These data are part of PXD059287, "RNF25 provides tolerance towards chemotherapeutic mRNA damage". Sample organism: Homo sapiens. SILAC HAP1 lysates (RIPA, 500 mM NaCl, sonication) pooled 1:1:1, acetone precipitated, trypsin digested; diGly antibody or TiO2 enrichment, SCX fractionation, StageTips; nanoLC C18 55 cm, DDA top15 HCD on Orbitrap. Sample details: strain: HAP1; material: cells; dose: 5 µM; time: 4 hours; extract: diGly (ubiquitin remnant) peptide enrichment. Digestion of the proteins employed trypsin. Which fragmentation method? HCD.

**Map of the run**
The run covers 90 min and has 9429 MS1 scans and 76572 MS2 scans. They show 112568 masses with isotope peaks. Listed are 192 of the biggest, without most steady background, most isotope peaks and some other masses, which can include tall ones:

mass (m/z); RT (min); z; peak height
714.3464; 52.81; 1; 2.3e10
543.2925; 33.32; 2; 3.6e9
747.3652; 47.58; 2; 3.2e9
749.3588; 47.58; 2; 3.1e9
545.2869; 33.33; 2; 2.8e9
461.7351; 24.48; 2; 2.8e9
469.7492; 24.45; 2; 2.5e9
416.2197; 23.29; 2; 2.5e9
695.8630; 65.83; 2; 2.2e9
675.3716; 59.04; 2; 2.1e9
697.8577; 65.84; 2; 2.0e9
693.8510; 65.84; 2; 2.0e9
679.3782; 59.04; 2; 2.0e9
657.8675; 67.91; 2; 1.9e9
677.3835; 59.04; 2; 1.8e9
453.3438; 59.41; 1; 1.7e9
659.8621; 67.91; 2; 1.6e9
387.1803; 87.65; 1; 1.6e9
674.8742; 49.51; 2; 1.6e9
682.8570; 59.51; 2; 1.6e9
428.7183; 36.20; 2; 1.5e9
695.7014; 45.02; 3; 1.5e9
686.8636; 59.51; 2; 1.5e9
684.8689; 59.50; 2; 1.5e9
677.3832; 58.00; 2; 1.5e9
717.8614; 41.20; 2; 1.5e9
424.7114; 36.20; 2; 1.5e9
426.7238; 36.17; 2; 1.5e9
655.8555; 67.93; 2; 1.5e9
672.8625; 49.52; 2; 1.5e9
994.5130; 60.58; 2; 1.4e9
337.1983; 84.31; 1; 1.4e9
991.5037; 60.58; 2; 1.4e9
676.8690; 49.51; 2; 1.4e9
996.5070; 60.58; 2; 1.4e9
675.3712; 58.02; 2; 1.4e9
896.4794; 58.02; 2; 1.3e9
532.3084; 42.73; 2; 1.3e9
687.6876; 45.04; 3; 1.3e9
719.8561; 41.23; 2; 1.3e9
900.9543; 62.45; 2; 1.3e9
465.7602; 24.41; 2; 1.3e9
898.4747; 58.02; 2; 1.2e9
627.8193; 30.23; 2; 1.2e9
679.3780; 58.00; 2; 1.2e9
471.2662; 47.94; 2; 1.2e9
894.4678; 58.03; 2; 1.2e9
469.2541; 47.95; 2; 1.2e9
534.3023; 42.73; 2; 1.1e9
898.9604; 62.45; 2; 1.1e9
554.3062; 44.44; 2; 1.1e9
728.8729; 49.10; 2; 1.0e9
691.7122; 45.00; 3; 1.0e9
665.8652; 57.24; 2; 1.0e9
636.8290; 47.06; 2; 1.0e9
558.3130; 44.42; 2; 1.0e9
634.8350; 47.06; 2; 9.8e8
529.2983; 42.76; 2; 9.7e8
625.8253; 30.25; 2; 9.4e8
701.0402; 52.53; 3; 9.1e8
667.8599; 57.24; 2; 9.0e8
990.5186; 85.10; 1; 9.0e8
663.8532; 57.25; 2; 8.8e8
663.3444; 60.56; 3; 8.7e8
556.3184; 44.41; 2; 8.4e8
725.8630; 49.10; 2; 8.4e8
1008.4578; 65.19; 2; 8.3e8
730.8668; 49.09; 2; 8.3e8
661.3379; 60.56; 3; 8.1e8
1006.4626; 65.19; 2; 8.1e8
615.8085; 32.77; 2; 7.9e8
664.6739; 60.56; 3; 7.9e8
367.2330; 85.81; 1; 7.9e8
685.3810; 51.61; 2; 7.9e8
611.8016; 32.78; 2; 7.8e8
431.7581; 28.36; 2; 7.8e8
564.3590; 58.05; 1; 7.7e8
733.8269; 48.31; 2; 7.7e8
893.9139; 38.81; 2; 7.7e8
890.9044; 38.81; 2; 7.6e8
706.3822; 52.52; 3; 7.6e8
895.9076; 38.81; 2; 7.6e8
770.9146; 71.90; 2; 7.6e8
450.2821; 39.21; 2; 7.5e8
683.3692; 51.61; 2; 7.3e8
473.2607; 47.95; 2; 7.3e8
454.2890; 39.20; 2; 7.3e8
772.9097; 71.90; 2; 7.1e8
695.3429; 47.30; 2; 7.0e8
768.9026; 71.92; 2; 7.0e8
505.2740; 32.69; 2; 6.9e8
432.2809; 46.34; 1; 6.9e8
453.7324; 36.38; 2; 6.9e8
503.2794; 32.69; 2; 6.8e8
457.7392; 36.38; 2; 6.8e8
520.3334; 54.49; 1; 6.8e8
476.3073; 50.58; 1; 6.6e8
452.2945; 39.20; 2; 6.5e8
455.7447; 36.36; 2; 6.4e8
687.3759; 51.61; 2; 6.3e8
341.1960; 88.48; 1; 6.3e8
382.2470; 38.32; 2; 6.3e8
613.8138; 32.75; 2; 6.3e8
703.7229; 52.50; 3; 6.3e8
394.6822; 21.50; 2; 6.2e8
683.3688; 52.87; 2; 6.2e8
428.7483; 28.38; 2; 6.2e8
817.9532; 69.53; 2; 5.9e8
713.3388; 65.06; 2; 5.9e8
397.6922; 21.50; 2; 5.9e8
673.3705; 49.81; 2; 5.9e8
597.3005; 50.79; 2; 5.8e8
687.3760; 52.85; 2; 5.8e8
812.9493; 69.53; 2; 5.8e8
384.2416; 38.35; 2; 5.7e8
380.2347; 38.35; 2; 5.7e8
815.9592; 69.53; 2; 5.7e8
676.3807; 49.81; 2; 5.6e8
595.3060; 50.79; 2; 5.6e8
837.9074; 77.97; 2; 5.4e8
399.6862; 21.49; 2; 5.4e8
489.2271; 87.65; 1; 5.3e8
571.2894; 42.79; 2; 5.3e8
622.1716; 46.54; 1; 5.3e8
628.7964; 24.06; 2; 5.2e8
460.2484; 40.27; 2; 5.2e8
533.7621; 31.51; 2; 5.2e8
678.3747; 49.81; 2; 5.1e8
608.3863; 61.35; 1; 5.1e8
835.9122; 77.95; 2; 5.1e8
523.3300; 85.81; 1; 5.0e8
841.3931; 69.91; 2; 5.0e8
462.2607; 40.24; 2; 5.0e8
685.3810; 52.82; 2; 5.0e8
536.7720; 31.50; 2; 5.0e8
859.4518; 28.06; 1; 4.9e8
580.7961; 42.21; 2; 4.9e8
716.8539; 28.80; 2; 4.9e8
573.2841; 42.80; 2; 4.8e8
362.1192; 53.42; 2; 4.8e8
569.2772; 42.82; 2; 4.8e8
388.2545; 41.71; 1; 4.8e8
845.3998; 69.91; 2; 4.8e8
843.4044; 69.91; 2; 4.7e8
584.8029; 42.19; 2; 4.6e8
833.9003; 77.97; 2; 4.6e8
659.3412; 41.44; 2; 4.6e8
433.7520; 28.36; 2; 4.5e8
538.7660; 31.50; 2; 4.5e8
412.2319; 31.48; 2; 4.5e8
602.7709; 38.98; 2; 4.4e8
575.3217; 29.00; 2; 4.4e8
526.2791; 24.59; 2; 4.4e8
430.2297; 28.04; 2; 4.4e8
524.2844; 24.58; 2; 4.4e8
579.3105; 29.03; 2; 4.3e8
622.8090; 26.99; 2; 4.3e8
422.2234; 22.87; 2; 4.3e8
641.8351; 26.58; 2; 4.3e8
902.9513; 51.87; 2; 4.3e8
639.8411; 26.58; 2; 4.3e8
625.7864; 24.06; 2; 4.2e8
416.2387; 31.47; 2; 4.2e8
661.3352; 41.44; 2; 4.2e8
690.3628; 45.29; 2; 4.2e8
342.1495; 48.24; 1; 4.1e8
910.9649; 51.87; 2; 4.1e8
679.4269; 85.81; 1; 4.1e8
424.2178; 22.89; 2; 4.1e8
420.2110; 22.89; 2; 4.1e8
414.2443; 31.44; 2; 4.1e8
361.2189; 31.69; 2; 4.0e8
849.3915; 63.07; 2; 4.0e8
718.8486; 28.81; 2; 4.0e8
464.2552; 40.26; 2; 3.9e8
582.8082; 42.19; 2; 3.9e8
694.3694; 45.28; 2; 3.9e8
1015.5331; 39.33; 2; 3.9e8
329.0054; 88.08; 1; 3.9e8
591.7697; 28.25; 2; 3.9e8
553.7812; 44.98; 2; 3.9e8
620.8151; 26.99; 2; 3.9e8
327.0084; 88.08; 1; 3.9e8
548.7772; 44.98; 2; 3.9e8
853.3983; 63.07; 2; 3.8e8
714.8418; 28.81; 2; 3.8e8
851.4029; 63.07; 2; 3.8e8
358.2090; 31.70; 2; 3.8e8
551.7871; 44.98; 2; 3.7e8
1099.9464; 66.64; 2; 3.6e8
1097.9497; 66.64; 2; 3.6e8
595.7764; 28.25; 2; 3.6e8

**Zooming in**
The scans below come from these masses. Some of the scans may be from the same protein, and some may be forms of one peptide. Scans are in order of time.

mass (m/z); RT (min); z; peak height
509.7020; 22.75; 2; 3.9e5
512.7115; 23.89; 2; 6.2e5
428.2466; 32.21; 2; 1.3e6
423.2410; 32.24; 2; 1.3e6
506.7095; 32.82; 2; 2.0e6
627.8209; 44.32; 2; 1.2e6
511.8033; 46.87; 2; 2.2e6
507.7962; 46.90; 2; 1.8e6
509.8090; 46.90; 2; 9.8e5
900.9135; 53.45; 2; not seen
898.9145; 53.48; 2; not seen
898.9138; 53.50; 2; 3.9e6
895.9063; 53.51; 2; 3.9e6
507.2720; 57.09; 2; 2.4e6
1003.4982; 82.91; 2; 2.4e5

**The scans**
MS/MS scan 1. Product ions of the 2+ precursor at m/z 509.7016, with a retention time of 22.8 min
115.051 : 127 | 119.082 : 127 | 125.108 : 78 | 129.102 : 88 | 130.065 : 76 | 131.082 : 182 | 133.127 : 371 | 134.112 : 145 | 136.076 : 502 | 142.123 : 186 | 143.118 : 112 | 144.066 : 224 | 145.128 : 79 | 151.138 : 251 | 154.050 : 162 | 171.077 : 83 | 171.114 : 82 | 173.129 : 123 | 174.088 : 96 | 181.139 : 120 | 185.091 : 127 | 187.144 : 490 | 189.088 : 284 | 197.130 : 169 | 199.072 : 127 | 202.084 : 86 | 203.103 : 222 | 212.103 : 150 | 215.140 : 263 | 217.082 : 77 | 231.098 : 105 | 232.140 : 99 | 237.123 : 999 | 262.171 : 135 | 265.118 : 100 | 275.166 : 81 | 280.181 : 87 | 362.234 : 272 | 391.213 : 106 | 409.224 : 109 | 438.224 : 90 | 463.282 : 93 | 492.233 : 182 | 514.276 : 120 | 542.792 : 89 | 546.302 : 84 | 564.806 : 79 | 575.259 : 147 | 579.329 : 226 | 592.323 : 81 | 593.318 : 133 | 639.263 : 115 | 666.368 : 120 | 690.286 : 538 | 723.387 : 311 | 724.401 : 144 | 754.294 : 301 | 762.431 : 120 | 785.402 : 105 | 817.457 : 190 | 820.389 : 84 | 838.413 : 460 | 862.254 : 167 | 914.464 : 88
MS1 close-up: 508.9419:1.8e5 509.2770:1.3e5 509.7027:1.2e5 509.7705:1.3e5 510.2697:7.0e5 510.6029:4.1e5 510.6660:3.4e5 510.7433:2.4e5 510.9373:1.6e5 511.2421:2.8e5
Best hit: TYDM(ox)MEGR
Assignment confidence: fairly confident
Not ruled out: TYDMM(ox)EGR, doubtful
The site of the modification is ambiguous.
Source protein: Nuclear receptor corepressor 2 (NCOR2, Q9Y618)
Fragment assignments, taking the likeliest candidate: imm(Y) (136.08), y2+ (232.14), a2+ (237.12), b2+ (265.12), y4+ (492.23), y5+ (639.26), y6+ (754.29)

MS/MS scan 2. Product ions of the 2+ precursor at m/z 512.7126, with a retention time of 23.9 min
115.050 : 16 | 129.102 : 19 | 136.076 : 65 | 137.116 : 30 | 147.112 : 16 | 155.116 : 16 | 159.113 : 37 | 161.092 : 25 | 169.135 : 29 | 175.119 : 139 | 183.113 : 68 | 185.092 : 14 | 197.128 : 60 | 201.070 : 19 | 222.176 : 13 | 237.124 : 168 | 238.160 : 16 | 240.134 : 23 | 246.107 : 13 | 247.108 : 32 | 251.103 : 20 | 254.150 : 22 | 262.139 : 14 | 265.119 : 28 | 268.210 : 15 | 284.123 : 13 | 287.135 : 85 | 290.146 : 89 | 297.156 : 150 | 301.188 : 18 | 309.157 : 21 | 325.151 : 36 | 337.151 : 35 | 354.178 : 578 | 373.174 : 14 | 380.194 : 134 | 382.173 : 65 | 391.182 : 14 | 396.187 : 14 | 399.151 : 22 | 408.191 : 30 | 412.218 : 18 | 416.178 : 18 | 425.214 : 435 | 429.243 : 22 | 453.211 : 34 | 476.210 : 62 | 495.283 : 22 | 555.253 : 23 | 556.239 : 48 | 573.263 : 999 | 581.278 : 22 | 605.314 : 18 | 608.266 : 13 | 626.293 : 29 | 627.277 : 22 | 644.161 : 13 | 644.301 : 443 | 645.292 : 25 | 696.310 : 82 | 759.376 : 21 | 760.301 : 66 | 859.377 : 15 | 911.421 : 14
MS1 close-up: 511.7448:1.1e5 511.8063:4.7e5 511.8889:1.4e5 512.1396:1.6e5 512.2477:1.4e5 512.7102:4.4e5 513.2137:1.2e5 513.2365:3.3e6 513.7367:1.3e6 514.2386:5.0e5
Best hit: no confident match

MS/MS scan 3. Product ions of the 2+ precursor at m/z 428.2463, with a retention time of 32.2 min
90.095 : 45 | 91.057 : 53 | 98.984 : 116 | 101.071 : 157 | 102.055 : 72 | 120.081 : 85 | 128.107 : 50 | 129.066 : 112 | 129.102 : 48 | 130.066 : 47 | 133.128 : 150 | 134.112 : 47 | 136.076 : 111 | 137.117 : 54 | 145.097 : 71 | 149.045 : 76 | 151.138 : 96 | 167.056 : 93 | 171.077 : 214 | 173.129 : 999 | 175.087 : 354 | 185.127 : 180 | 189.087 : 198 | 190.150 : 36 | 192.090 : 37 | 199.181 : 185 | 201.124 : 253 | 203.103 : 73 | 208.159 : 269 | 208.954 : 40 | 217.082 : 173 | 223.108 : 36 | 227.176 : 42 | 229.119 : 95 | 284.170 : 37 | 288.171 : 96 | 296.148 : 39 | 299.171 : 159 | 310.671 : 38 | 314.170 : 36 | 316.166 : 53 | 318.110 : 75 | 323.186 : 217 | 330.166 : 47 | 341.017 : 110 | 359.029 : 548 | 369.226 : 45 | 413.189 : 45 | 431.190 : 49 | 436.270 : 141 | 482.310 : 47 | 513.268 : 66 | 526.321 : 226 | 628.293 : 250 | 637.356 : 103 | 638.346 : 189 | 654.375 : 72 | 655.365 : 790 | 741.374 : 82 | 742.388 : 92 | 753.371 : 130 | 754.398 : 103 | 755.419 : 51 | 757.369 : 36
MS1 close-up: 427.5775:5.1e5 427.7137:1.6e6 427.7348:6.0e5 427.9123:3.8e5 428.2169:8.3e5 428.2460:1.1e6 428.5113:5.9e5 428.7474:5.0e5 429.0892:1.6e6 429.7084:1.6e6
Best hit: TVEVLER(+10)
Assignment confidence: fairly confident
Not ruled out: n/a
Source protein: Protein Jade-3 (JADE3, Q92613) (or a close relative)
Fragment assignments: imm(E) (102.06), a2+ (173.13), y1+ (185.13), b2+ (201.12), y2+ (314.17), b3+ (330.17), y4+ (526.32), y5-H2O+ (637.36), y5+ (655.37)

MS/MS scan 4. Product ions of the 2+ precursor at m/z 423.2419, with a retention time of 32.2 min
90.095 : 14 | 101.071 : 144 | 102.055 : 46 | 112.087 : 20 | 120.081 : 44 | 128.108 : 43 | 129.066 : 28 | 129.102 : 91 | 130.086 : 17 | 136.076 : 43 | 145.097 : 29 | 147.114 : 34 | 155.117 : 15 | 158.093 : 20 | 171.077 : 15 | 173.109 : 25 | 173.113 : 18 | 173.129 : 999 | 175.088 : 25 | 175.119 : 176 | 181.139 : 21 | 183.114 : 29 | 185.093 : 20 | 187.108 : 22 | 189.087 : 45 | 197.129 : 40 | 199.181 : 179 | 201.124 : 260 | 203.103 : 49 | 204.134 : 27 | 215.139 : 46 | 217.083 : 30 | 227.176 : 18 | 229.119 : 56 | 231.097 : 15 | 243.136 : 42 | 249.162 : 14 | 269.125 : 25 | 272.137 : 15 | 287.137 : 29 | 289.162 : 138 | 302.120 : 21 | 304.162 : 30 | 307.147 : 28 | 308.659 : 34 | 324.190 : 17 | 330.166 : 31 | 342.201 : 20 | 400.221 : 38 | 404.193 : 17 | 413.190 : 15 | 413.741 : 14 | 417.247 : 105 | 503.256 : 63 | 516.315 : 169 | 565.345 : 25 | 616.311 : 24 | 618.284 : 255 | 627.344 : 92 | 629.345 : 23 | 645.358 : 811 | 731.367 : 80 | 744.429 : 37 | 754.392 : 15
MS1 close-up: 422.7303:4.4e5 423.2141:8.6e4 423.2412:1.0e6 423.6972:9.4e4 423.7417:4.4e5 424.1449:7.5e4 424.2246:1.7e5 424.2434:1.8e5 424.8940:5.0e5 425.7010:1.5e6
Compared with scan 3, this peptide measures about 10.01 Da lighter. Shared peaks include scan 3's b2+ and b3+. Moved by the same mass: that scan's y1+ to 175.12, y2+ to 304.16, y4+ to 516.32, y5+ to 645.36.
Best hit: TVEVLER
Assignment confidence: confident
Not ruled out: n/a
Source protein: Protein Jade-3 (JADE3, Q92613) (or a close relative)
Fragment assignments: imm(E) (102.06), imm(R-NH3) (112.09), y1-NH3+ (158.09), a2+ (173.13), y1+ (175.12), b2-H2O+ (183.11), b2+ (201.12), int. LE-CO (215.14), int. VE (229.12), int. LE (243.14), y2-NH3+ (287.14), y2+ (304.16), int. EVL-H2O (324.19), b3+ (330.17), int. EVL (342.20), y3-NH3+ (400.22), y3+ (417.25), y4+ (516.32), y5-H2O+ (627.34), y5+ (645.36), y6+ (744.43)

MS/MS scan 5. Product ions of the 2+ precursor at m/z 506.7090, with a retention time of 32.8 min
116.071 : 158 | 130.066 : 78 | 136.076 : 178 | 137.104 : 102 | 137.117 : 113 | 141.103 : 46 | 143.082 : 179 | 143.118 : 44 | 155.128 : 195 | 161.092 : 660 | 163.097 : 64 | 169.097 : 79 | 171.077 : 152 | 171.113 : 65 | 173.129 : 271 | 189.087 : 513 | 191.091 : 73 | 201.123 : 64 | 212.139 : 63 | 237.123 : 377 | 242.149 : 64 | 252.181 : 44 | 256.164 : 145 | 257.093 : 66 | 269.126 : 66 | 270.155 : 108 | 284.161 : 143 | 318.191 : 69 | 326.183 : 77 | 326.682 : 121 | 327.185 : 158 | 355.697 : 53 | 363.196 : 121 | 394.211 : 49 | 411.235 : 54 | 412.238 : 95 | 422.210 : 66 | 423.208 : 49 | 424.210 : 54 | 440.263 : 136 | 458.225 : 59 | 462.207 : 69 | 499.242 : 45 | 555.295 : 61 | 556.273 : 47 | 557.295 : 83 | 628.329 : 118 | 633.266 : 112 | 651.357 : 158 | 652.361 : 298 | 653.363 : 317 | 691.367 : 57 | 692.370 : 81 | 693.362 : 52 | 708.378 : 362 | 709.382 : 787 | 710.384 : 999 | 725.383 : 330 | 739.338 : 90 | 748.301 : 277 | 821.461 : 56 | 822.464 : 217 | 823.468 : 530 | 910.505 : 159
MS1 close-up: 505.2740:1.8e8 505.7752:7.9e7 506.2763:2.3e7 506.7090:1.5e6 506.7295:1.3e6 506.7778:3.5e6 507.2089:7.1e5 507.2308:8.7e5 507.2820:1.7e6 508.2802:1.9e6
Best hit: TYDMMEGR(+10)
Assignment confidence: tentative
Not ruled out: n/a
Source protein: Nuclear receptor corepressor 2 (NCOR2, Q9Y618), if the peptide is right
Fragment assignments: imm(Y) (136.08), a2+ (237.12), y2+ (242.15), y5+ (633.27), y6+ (748.30)

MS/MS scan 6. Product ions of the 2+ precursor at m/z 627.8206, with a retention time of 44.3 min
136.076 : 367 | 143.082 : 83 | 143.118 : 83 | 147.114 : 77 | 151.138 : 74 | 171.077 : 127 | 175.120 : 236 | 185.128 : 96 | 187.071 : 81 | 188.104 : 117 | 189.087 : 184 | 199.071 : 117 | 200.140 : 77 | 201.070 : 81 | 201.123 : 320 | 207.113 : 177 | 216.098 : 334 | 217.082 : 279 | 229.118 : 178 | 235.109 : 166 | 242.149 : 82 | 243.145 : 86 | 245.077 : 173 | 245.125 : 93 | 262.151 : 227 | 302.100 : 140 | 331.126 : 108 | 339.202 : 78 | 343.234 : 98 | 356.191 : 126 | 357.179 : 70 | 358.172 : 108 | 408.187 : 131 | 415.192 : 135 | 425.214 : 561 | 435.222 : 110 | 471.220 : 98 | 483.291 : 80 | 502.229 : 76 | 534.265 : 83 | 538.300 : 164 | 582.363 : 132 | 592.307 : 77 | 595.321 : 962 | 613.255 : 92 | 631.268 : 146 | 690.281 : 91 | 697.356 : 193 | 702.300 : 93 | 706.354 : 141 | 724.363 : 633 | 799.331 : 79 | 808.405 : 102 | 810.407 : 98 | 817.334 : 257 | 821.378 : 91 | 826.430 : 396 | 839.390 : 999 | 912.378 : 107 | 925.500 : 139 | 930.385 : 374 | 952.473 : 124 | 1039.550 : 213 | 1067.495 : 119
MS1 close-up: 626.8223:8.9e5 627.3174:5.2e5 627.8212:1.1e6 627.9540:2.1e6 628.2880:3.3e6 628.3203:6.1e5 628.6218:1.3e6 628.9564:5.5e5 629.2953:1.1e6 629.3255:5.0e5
Best hit: NTNVEDVLNAR(+10)
Assignment confidence: fairly confident
Not ruled out: n/a
Source protein: Coiled-coil domain-containing protein 43 (CCDC43, Q96MW1)
Fragment assignments: y1+ (185.13), a2+ (188.10), b2-NH3+ (199.07), b2+ (216.10), y4+ (483.29), y5+ (582.36), y7+ (826.43), y8+ (925.50), y9+ (1039.55)

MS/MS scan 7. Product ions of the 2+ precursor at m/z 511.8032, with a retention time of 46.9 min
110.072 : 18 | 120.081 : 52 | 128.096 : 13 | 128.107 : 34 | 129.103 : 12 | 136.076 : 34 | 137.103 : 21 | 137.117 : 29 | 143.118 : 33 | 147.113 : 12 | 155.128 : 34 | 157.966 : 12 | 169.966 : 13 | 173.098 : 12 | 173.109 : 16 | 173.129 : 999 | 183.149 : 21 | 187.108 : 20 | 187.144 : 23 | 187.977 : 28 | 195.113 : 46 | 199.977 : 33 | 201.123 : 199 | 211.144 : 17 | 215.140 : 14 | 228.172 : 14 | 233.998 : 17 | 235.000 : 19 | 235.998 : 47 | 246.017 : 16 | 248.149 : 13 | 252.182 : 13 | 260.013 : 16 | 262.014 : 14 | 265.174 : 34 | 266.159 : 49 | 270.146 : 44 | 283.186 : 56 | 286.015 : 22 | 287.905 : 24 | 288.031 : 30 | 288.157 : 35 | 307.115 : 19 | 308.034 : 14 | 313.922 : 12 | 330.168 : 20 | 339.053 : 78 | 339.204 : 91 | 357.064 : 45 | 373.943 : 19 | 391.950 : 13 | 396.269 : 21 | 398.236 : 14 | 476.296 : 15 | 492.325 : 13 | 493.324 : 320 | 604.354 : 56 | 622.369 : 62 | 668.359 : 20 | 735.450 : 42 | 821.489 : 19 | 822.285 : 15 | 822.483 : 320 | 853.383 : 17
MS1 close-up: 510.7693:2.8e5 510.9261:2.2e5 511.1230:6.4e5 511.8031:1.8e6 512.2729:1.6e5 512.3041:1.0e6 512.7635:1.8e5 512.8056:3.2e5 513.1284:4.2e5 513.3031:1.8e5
Best hit: SISLEPLQK(+8)
Assignment confidence: confident
Not ruled out: n/a
Source protein: Ribosomal biogenesis factor (RBIS, Q8N0T1)
Fragment assignments: y1-H2O+ (137.12), y1+ (155.13), a2+ (173.13), int. PL-CO (183.15), b2+ (201.12), int. PL (211.14), y2-H2O+ (265.17), y2-NH3+ (266.16), b3-H2O+ (270.15), y2+ (283.19), b3+ (288.16), int. SLE (330.17), int. PLQ (339.20), y3+ (396.27), y4-NH3+ (476.30), y4+ (493.32), y5-H2O+ (604.35), y5+ (622.37), y6+ (735.45), y7+ (822.48)

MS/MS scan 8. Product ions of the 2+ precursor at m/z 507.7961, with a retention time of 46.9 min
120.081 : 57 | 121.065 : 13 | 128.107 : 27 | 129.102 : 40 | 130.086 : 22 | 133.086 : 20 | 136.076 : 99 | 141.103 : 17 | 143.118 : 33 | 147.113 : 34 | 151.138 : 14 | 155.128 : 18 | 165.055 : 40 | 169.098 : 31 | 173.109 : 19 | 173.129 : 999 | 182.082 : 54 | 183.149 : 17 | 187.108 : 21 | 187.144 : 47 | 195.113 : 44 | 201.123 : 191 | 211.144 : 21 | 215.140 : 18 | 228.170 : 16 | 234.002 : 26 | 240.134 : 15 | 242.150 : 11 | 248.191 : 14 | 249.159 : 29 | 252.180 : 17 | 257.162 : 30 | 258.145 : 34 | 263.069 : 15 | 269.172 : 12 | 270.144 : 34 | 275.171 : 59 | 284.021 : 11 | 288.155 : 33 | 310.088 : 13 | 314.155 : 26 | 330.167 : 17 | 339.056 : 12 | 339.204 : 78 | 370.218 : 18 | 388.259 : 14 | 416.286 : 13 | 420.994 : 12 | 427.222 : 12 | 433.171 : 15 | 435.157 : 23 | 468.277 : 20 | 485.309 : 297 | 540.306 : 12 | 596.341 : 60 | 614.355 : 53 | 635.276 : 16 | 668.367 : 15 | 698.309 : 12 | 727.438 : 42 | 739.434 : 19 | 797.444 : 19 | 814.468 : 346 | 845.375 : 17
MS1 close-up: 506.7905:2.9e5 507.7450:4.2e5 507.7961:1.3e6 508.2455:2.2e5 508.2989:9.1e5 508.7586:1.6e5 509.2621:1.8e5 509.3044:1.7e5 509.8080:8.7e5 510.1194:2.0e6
Relative to scan 7, this peptide measures about 8.01 Da lighter. The peaks in common include scan 7's b2+ and b3+. Moved by the same mass: that scan's y1+ to 147.11, y2+ to 275.17, y3+ to 388.26, y4+ to 485.31, y5+ to 614.36.
Best hit: SISLEPLQK
Assignment confidence: confident
Not ruled out: n/a
Source protein: Ribosomal biogenesis factor (RBIS, Q8N0T1)
Fragment assignments: y1-H2O+ (129.10), y1-NH3+ (130.09), y1+ (147.11), a2+ (173.13), int. PL-CO (183.15), b2+ (201.12), int. PL (211.14), int. LQ (242.15), y2-H2O+ (257.16), y2-NH3+ (258.15), b3-H2O+ (270.14), y2+ (275.17), b3+ (288.16), int. SLE (330.17), int. PLQ (339.20), y3+ (388.26), int. SLEP (427.22), y4-NH3+ (468.28), y4+ (485.31), y5-H2O+ (596.34), y5+ (614.36), y6+ (727.44), y7-NH3+ (797.44), y7+ (814.47)

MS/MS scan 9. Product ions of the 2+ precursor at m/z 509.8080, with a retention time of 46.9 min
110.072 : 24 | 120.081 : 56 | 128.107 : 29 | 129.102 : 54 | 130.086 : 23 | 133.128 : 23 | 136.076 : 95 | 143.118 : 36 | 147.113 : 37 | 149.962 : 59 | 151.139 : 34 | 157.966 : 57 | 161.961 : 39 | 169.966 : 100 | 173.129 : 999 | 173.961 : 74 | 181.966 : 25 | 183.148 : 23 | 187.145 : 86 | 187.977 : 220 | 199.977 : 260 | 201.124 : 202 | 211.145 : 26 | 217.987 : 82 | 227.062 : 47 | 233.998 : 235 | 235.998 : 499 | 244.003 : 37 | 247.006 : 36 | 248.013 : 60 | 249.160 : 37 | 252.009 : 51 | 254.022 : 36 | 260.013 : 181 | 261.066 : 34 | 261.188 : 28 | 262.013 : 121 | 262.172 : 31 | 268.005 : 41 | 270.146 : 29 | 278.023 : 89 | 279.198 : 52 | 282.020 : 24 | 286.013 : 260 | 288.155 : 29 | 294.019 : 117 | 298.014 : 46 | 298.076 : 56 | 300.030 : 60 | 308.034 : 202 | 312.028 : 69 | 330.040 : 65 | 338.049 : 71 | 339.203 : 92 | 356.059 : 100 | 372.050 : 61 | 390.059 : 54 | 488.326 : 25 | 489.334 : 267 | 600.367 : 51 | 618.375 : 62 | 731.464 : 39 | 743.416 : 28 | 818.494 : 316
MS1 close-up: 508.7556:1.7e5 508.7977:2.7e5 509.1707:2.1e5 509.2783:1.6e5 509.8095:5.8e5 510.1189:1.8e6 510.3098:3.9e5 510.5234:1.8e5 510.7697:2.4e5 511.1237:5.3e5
Against scan 8, the neutral mass is about 4.02 Da heavier. Shared peaks include that scan's b2+ and b3+. Shifted by that mass: that scan's y1+ to 151.14, y2+ to 279.20, y4+ to 489.33, y5+ to 618.38, y6+ to 731.46.
Best hit: SISLEPLQK(+4)
Assignment confidence: confident
Not ruled out: n/a
Source protein: Ribosomal biogenesis factor (RBIS, Q8N0T1)
Fragment assignments: y1-H2O+ (133.13), y1+ (151.14), a2+ (173.13), b2+ (201.12), y2-H2O+ (261.19), y2-NH3+ (262.17), b3-H2O+ (270.15), y2+ (279.20), b3+ (288.16), int. PLQ (339.20), y4+ (489.33), y5-H2O+ (600.37), y5+ (618.38), y6+ (731.46), y7+ (818.49)

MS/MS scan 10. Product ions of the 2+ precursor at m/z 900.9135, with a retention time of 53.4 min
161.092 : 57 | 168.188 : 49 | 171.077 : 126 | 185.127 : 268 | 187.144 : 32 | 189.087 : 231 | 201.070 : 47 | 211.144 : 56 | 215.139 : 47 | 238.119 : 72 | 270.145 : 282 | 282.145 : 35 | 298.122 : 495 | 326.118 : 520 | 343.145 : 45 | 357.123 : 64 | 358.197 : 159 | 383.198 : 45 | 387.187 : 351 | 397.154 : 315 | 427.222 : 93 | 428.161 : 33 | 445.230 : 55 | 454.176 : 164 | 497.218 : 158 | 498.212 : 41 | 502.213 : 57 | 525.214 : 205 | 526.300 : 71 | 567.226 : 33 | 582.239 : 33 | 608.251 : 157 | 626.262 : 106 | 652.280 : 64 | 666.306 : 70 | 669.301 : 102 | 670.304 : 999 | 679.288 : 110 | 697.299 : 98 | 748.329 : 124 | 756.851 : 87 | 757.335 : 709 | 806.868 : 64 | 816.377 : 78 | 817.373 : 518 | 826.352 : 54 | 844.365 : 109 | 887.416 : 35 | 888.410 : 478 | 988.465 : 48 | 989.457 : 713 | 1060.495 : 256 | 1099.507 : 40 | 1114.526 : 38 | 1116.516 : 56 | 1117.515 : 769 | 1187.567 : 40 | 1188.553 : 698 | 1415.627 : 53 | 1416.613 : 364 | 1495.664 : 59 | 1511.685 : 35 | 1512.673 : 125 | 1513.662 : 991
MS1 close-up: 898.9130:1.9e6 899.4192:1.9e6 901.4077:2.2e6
Best hit: TSVPC[+125.0477]AGATAFPADSDR[+10.0083]
Assignment confidence: fairly confident
Not ruled out: n/a
Source protein: Cysteine protease ATG4B (ATG4B, Q9Y4P1)
Fragment assignments: a2+ (161.09), b2-H2O+ (171.08), y1+ (185.13), b2+ (189.09), b3-H2O+ (270.15), y2-H2O+ (282.15), int. PC[+125.0477]-CO (298.12), int. PC[+125.0477] (326.12), int. C[+125.0477]AG (357.12), y3+ (387.19), int. PC[+125.0477]A (397.15), int. C[+125.0477]AGA (428.16), int. PC[+125.0477]AG (454.18), y4+ (502.21), int. PC[+125.0477]AGA (525.21), int. PC[+125.0477]AGAT (626.26), y6+ (670.30), y14-H2O++ (748.33), y14++ (757.34), y15++ (806.87), y7+ (817.37), y8+ (888.41), y9+ (989.46), y10+ (1060.50), y11-H2O+ (1099.51), y11+ (1117.52), y12+ (1188.55), y13+ (1416.61), y14-H2O+ (1495.66), y14+ (1513.66)

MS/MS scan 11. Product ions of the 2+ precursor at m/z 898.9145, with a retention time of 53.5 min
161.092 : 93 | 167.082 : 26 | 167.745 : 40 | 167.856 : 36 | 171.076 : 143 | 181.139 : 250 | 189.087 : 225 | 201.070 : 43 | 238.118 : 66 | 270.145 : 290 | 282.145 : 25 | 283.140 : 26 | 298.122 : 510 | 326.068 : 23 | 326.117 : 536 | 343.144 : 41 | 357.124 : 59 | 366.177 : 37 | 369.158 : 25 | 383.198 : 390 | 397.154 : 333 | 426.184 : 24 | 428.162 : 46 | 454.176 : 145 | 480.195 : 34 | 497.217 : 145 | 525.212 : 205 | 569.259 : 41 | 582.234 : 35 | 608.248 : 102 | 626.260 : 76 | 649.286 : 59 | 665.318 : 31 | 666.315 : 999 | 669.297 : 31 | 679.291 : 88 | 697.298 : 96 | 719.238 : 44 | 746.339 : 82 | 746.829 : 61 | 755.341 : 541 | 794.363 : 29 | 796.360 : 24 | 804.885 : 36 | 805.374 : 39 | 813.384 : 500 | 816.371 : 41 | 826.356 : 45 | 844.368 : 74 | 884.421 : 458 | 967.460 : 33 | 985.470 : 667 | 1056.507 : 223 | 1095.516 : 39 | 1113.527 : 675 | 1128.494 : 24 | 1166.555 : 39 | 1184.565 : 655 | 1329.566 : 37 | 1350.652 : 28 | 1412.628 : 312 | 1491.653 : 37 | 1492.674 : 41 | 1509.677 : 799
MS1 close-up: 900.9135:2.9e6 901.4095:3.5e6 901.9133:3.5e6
Against scan 10, the neutral mass is about 4.00 Da lighter. The peaks in common include scan 10's b2+. Shifted by that mass: scan 10's y3+ to 383.20, y6+ to 666.32, y7+ to 813.38, y8+ to 884.42, y9+ to 985.47.
Best hit: TSVPC[+125.0477]AGATAFPADSDR[+6.0201]
Assignment confidence: fairly confident
Not ruled out: n/a
Source protein: Cysteine protease ATG4B (ATG4B, Q9Y4P1)
Fragment assignments: a2+ (161.09), b2-H2O+ (171.08), y1+ (181.14), b2+ (189.09), b3-H2O+ (270.15), int. PC[+125.0477]-CO (298.12), int. PC[+125.0477] (326.12), int. C[+125.0477]AG (357.12), y3+ (383.20), int. PC[+125.0477]A (397.15), int. C[+125.0477]AGA (428.16), int. PC[+125.0477]AG (454.18), int. PC[+125.0477]AGA (525.21), y5+ (569.26), int. PC[+125.0477]AGAT (626.26), y6-NH3+ (649.29), y6+ (666.32), y14-H2O++ (746.34), y14-NH3++ (746.83), y14++ (755.34), y7-NH3+ (796.36), y7+ (813.38), y8+ (884.42), y9-H2O+ (967.46), y9+ (985.47), y10+ (1056.51), y11-H2O+ (1095.52), y11+ (1113.53), y12-H2O+ (1166.56), y12+ (1184.57), y13+ (1412.63), y14-H2O+ (1491.65), y14+ (1509.68)

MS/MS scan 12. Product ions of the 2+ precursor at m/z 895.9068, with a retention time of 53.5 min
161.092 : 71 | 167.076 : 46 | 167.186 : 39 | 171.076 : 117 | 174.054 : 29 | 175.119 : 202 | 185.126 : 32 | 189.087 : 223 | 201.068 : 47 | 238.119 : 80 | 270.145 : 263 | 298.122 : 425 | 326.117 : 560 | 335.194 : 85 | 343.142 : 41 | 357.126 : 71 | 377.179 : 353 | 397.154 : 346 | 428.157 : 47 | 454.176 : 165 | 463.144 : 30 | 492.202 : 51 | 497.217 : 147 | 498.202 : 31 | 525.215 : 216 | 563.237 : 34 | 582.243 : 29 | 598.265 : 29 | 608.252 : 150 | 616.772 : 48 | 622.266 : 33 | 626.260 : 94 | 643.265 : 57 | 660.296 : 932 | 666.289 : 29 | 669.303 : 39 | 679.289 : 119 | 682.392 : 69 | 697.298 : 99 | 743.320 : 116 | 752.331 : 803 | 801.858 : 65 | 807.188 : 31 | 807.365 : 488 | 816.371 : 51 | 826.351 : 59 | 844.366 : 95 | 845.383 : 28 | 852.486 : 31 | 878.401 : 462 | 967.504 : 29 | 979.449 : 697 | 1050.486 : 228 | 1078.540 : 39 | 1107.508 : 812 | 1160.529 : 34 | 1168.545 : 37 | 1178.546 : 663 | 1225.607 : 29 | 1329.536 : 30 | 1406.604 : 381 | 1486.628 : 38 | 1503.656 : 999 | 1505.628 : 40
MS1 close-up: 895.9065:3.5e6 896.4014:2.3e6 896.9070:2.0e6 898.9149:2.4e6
Against scan 11, the neutral mass is about 6.02 Da lighter. The peaks in common include that scan's b2+. Moved by the same mass: that scan's y1+ to 175.12, y3+ to 377.18, y5+ to 563.24, y6+ to 660.30, y7+ to 807.37.
Best hit: TSVPC[+125.0477]AGATAFPADSDR
Assignment confidence: fairly confident
Not ruled out: n/a
Source protein: Cysteine protease ATG4B (ATG4B, Q9Y4P1)
Fragment assignments: a2+ (161.09), b2-H2O+ (171.08), y1+ (175.12), b2+ (189.09), b3-H2O+ (270.15), int. PC[+125.0477]-CO (298.12), int. PC[+125.0477] (326.12), int. C[+125.0477]AG (357.13), y3+ (377.18), int. PC[+125.0477]A (397.15), int. PC[+125.0477]AG (454.18), y4+ (492.20), int. PC[+125.0477]AGA (525.22), y5+ (563.24), int. PC[+125.0477]AGAT (626.26), y6-NH3+ (643.27), y6+ (660.30), b6-H2O+ (666.29), y14-H2O++ (743.32), y14++ (752.33), y15++ (801.86), y7+ (807.37), y16++ (845.38), y8+ (878.40), y9+ (979.45), y10+ (1050.49), y11+ (1107.51), y12-H2O+ (1160.53), y12+ (1178.55), y13+ (1406.60), y14-NH3+ (1486.63), y14+ (1503.66)

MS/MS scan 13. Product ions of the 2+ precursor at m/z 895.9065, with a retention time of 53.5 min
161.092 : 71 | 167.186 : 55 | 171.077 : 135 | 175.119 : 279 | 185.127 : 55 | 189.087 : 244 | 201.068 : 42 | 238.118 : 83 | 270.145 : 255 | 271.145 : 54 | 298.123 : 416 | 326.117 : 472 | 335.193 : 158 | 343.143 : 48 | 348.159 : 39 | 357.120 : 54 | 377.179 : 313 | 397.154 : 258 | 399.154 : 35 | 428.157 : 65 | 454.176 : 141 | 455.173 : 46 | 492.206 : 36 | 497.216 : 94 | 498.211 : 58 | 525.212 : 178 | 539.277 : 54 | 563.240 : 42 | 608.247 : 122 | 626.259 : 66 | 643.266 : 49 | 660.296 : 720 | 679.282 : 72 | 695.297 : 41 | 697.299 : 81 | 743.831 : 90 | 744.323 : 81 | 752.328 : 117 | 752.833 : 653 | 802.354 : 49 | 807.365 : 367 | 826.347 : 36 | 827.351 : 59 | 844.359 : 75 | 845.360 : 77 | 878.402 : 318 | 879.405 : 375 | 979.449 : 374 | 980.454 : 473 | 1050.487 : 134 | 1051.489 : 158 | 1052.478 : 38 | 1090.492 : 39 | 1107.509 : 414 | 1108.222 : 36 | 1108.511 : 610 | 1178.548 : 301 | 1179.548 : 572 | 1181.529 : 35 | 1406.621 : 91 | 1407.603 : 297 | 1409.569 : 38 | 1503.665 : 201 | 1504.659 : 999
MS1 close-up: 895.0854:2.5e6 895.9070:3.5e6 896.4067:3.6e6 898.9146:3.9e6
The same precursor as scan 12 and at about the same time. Shared peaks include scan 12's y7+, y8+, y9+, y10+, y11+, y12+, y14+ and y14++.
Best hit: TSVPC[+125.0477]AGATAFPADSDR
Assignment confidence: fairly confident
Not ruled out: n/a
Source protein: Cysteine protease ATG4B (ATG4B, Q9Y4P1)
Fragment assignments: a2+ (161.09), b2-H2O+ (171.08), y1+ (175.12), b2+ (189.09), b3-H2O+ (270.15), y3+ (377.18), int. PC[+125.0477]A (397.15), int. C[+125.0477]AGA (428.16), int. PC[+125.0477]AG (454.18), y4+ (492.21), int. PC[+125.0477]AGA (525.21), y5+ (563.24), int. PC[+125.0477]AGAT (626.26), y6-NH3+ (643.27), y6+ (660.30), y13-NH3++ (695.30), y14++ (752.33), y7+ (807.37), y8+ (878.40), y9+ (979.45), y10+ (1050.49), y10+ iso1 (1051.49), y11-NH3+ (1090.49), y11+ (1107.51), y12+ (1178.55), y14+ (1503.67)

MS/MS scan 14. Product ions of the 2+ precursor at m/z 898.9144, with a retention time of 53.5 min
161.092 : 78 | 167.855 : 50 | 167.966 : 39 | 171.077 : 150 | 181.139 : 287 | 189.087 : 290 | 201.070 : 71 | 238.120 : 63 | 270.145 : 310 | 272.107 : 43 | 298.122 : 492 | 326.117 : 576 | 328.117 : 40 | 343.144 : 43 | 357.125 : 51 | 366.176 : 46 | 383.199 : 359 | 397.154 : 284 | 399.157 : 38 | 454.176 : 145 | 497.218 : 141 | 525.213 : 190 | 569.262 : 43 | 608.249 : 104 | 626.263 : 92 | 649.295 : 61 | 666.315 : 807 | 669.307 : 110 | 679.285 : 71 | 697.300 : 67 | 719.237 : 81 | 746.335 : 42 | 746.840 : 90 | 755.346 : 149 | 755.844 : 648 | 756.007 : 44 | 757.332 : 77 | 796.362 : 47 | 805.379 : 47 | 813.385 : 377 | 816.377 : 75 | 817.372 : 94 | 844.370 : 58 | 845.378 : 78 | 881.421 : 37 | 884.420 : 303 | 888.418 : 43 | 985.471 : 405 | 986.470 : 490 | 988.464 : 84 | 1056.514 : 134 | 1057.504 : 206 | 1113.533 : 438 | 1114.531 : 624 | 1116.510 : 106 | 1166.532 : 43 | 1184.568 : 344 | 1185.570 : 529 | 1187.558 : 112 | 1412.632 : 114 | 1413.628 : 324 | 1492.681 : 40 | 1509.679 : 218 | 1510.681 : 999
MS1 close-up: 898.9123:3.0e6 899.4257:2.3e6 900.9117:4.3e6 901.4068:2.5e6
Same precursor as scan 11 and at about the same time. The peaks in common include scan 11's y8+, y9+, y10+, y11+, y12+, y13+, y14+ and y14++.
Best hit: TSVPC[+125.0477]AGATAFPADSDR[+6.0201]
Assignment confidence: fairly confident
Not ruled out: n/a
Source protein: Cysteine protease ATG4B (ATG4B, Q9Y4P1)
Fragment assignments: a2+ (161.09), b2-H2O+ (171.08), y1+ (181.14), b2+ (189.09), b3-H2O+ (270.15), int. PC[+125.0477]-CO (298.12), int. PC[+125.0477] (326.12), int. C[+125.0477]AG (357.13), y3-NH3+ (366.18), y3+ (383.20), int. PC[+125.0477]A (397.15), int. PC[+125.0477]AG (454.18), int. PC[+125.0477]AGA (525.21), y5+ (569.26), int. PC[+125.0477]AGAT (626.26), y6-NH3+ (649.30), y6+ (666.32), y14-H2O++ (746.34), y14-NH3++ (746.84), y14++ (755.35), y7-NH3+ (796.36), y7+ (813.39), y8+ (884.42), y9+ (985.47), y9+ iso1 (986.47), y10+ (1056.51), y11+ (1113.53), y12+ (1184.57), y13+ (1412.63), y14+ (1509.68)

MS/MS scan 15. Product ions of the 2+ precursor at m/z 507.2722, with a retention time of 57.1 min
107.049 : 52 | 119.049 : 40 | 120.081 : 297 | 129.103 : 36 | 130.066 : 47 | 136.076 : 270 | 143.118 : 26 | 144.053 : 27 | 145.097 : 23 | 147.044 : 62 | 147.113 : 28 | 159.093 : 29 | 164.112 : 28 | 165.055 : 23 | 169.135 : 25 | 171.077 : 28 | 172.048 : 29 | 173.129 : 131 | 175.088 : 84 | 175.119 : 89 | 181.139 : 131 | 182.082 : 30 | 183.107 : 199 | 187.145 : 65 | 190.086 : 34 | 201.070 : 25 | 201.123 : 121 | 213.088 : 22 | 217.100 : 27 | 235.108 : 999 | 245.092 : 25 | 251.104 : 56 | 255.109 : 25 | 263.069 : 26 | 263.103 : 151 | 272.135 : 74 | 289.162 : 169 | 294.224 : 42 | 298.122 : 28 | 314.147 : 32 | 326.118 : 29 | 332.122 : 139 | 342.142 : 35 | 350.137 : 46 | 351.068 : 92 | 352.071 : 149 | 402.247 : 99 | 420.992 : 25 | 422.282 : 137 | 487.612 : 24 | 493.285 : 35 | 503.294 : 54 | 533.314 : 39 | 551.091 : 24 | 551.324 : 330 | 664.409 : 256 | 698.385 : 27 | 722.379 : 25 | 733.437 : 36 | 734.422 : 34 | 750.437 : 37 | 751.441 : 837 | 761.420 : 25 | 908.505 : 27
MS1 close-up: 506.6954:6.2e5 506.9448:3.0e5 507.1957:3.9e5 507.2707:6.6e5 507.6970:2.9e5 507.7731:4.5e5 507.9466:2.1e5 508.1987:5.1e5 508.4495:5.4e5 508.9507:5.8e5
Best hit: DFSLEQLR(+6)
Assignment confidence: confident
Not ruled out: n/a
Source protein: Membrane-associated progesterone receptor component 2 (PGRMC2, O15173)
Fragment assignments: imm(F) (120.08), y1-NH3+ (164.11), int. SL-CO (173.13), y1+ (181.14), int. SL (201.12), a2+ (235.11), b2-H2O+ (245.09), b2+ (263.10), y2+ (294.22), b3-H2O+ (332.12), b3+ (350.14), y3+ (422.28), y4-H2O+ (533.31), y4+ (551.32), y5+ (664.41), y6-H2O+ (733.44), y6+ (751.44)

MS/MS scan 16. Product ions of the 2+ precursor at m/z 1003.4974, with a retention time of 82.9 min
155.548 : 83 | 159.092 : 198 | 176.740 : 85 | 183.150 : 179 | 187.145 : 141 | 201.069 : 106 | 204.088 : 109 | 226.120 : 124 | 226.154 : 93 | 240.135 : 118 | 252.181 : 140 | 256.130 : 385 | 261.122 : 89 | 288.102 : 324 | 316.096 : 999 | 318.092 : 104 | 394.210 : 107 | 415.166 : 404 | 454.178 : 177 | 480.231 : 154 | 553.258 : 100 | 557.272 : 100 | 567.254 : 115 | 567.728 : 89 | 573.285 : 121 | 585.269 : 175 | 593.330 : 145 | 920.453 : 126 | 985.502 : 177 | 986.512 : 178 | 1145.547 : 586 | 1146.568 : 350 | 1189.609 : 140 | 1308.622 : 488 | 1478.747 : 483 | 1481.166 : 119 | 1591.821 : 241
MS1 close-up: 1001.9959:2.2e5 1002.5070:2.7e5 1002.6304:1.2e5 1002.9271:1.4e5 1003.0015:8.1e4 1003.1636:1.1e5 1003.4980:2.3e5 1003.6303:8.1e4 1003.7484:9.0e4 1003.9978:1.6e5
Best hit: SC[+125.0477]VLGIYPQC[+125.0477]VLC[+125.0477]PK[+8.0142]
Assignment confidence: fairly confident
Not ruled out: n/a
Source protein: Protein Jade-3 (JADE3, Q92613)
Fragment assignments: int. PQ (226.12), y2+ (252.18), int. YP (261.12), a2+ (288.10), b2+ (316.10), b3+ (415.17), int. PQC[+125.0477] (454.18), y3+ (480.23), b5-H2O+ (567.25), y8++ (573.29), b5+ (585.27), y4+ (593.33), y6+ (920.45), y8+ (1145.55), y9+ (1308.62), y11+ (1478.75), y12+ (1591.82)

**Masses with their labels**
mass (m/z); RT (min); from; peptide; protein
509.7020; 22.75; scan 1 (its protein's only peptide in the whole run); TYDM(ox)MEGR (site uncertain); NCOR2 (rests on one peptide)
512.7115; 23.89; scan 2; unknown; -
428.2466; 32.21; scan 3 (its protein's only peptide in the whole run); TVEVLER(+10); JADE3 (or a close relative) (rests on one peptide)
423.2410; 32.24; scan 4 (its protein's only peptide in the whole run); TVEVLER; JADE3 (or a close relative) (rests on one peptide)
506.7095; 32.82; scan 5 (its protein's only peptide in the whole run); TYDMMEGR(+10) (only a guess); NCOR2, if the peptide is right (rests on one peptide)
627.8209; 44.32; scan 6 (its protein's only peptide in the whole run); NTNVEDVLNAR(+10); CCDC43 (rests on one peptide)
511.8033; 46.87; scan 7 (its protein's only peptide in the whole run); SISLEPLQK(+8); RBIS (rests on one peptide)
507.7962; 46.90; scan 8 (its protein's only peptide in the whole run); SISLEPLQK; RBIS (rests on one peptide)
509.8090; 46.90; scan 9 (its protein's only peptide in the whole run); SISLEPLQK(+4); RBIS (rests on one peptide)
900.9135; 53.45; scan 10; TSVPC[+125.0477]AGATAFPADSDR[+10.0083]; ATG4B
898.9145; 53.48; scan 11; TSVPC[+125.0477]AGATAFPADSDR[+6.0201]; ATG4B
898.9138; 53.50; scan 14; TSVPC[+125.0477]AGATAFPADSDR[+6.0201]; ATG4B
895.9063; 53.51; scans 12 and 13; TSVPC[+125.0477]AGATAFPADSDR; ATG4B
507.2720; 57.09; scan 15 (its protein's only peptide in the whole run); DFSLEQLR(+6); PGRMC2 (rests on one peptide)
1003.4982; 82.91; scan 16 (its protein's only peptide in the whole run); SC[+125.0477]VLGIYPQC[+125.0477]VLC[+125.0477]PK[+8.0142]; JADE3 (rests on one peptide)

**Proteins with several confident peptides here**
- Scans 3, 4 and 16: 2 peptides of Protein Jade-3 (JADE3, Q92613). These scans cover residues 171-177 and 246-260 of its 823 residues. 1 of the peptides could also come from a close relative.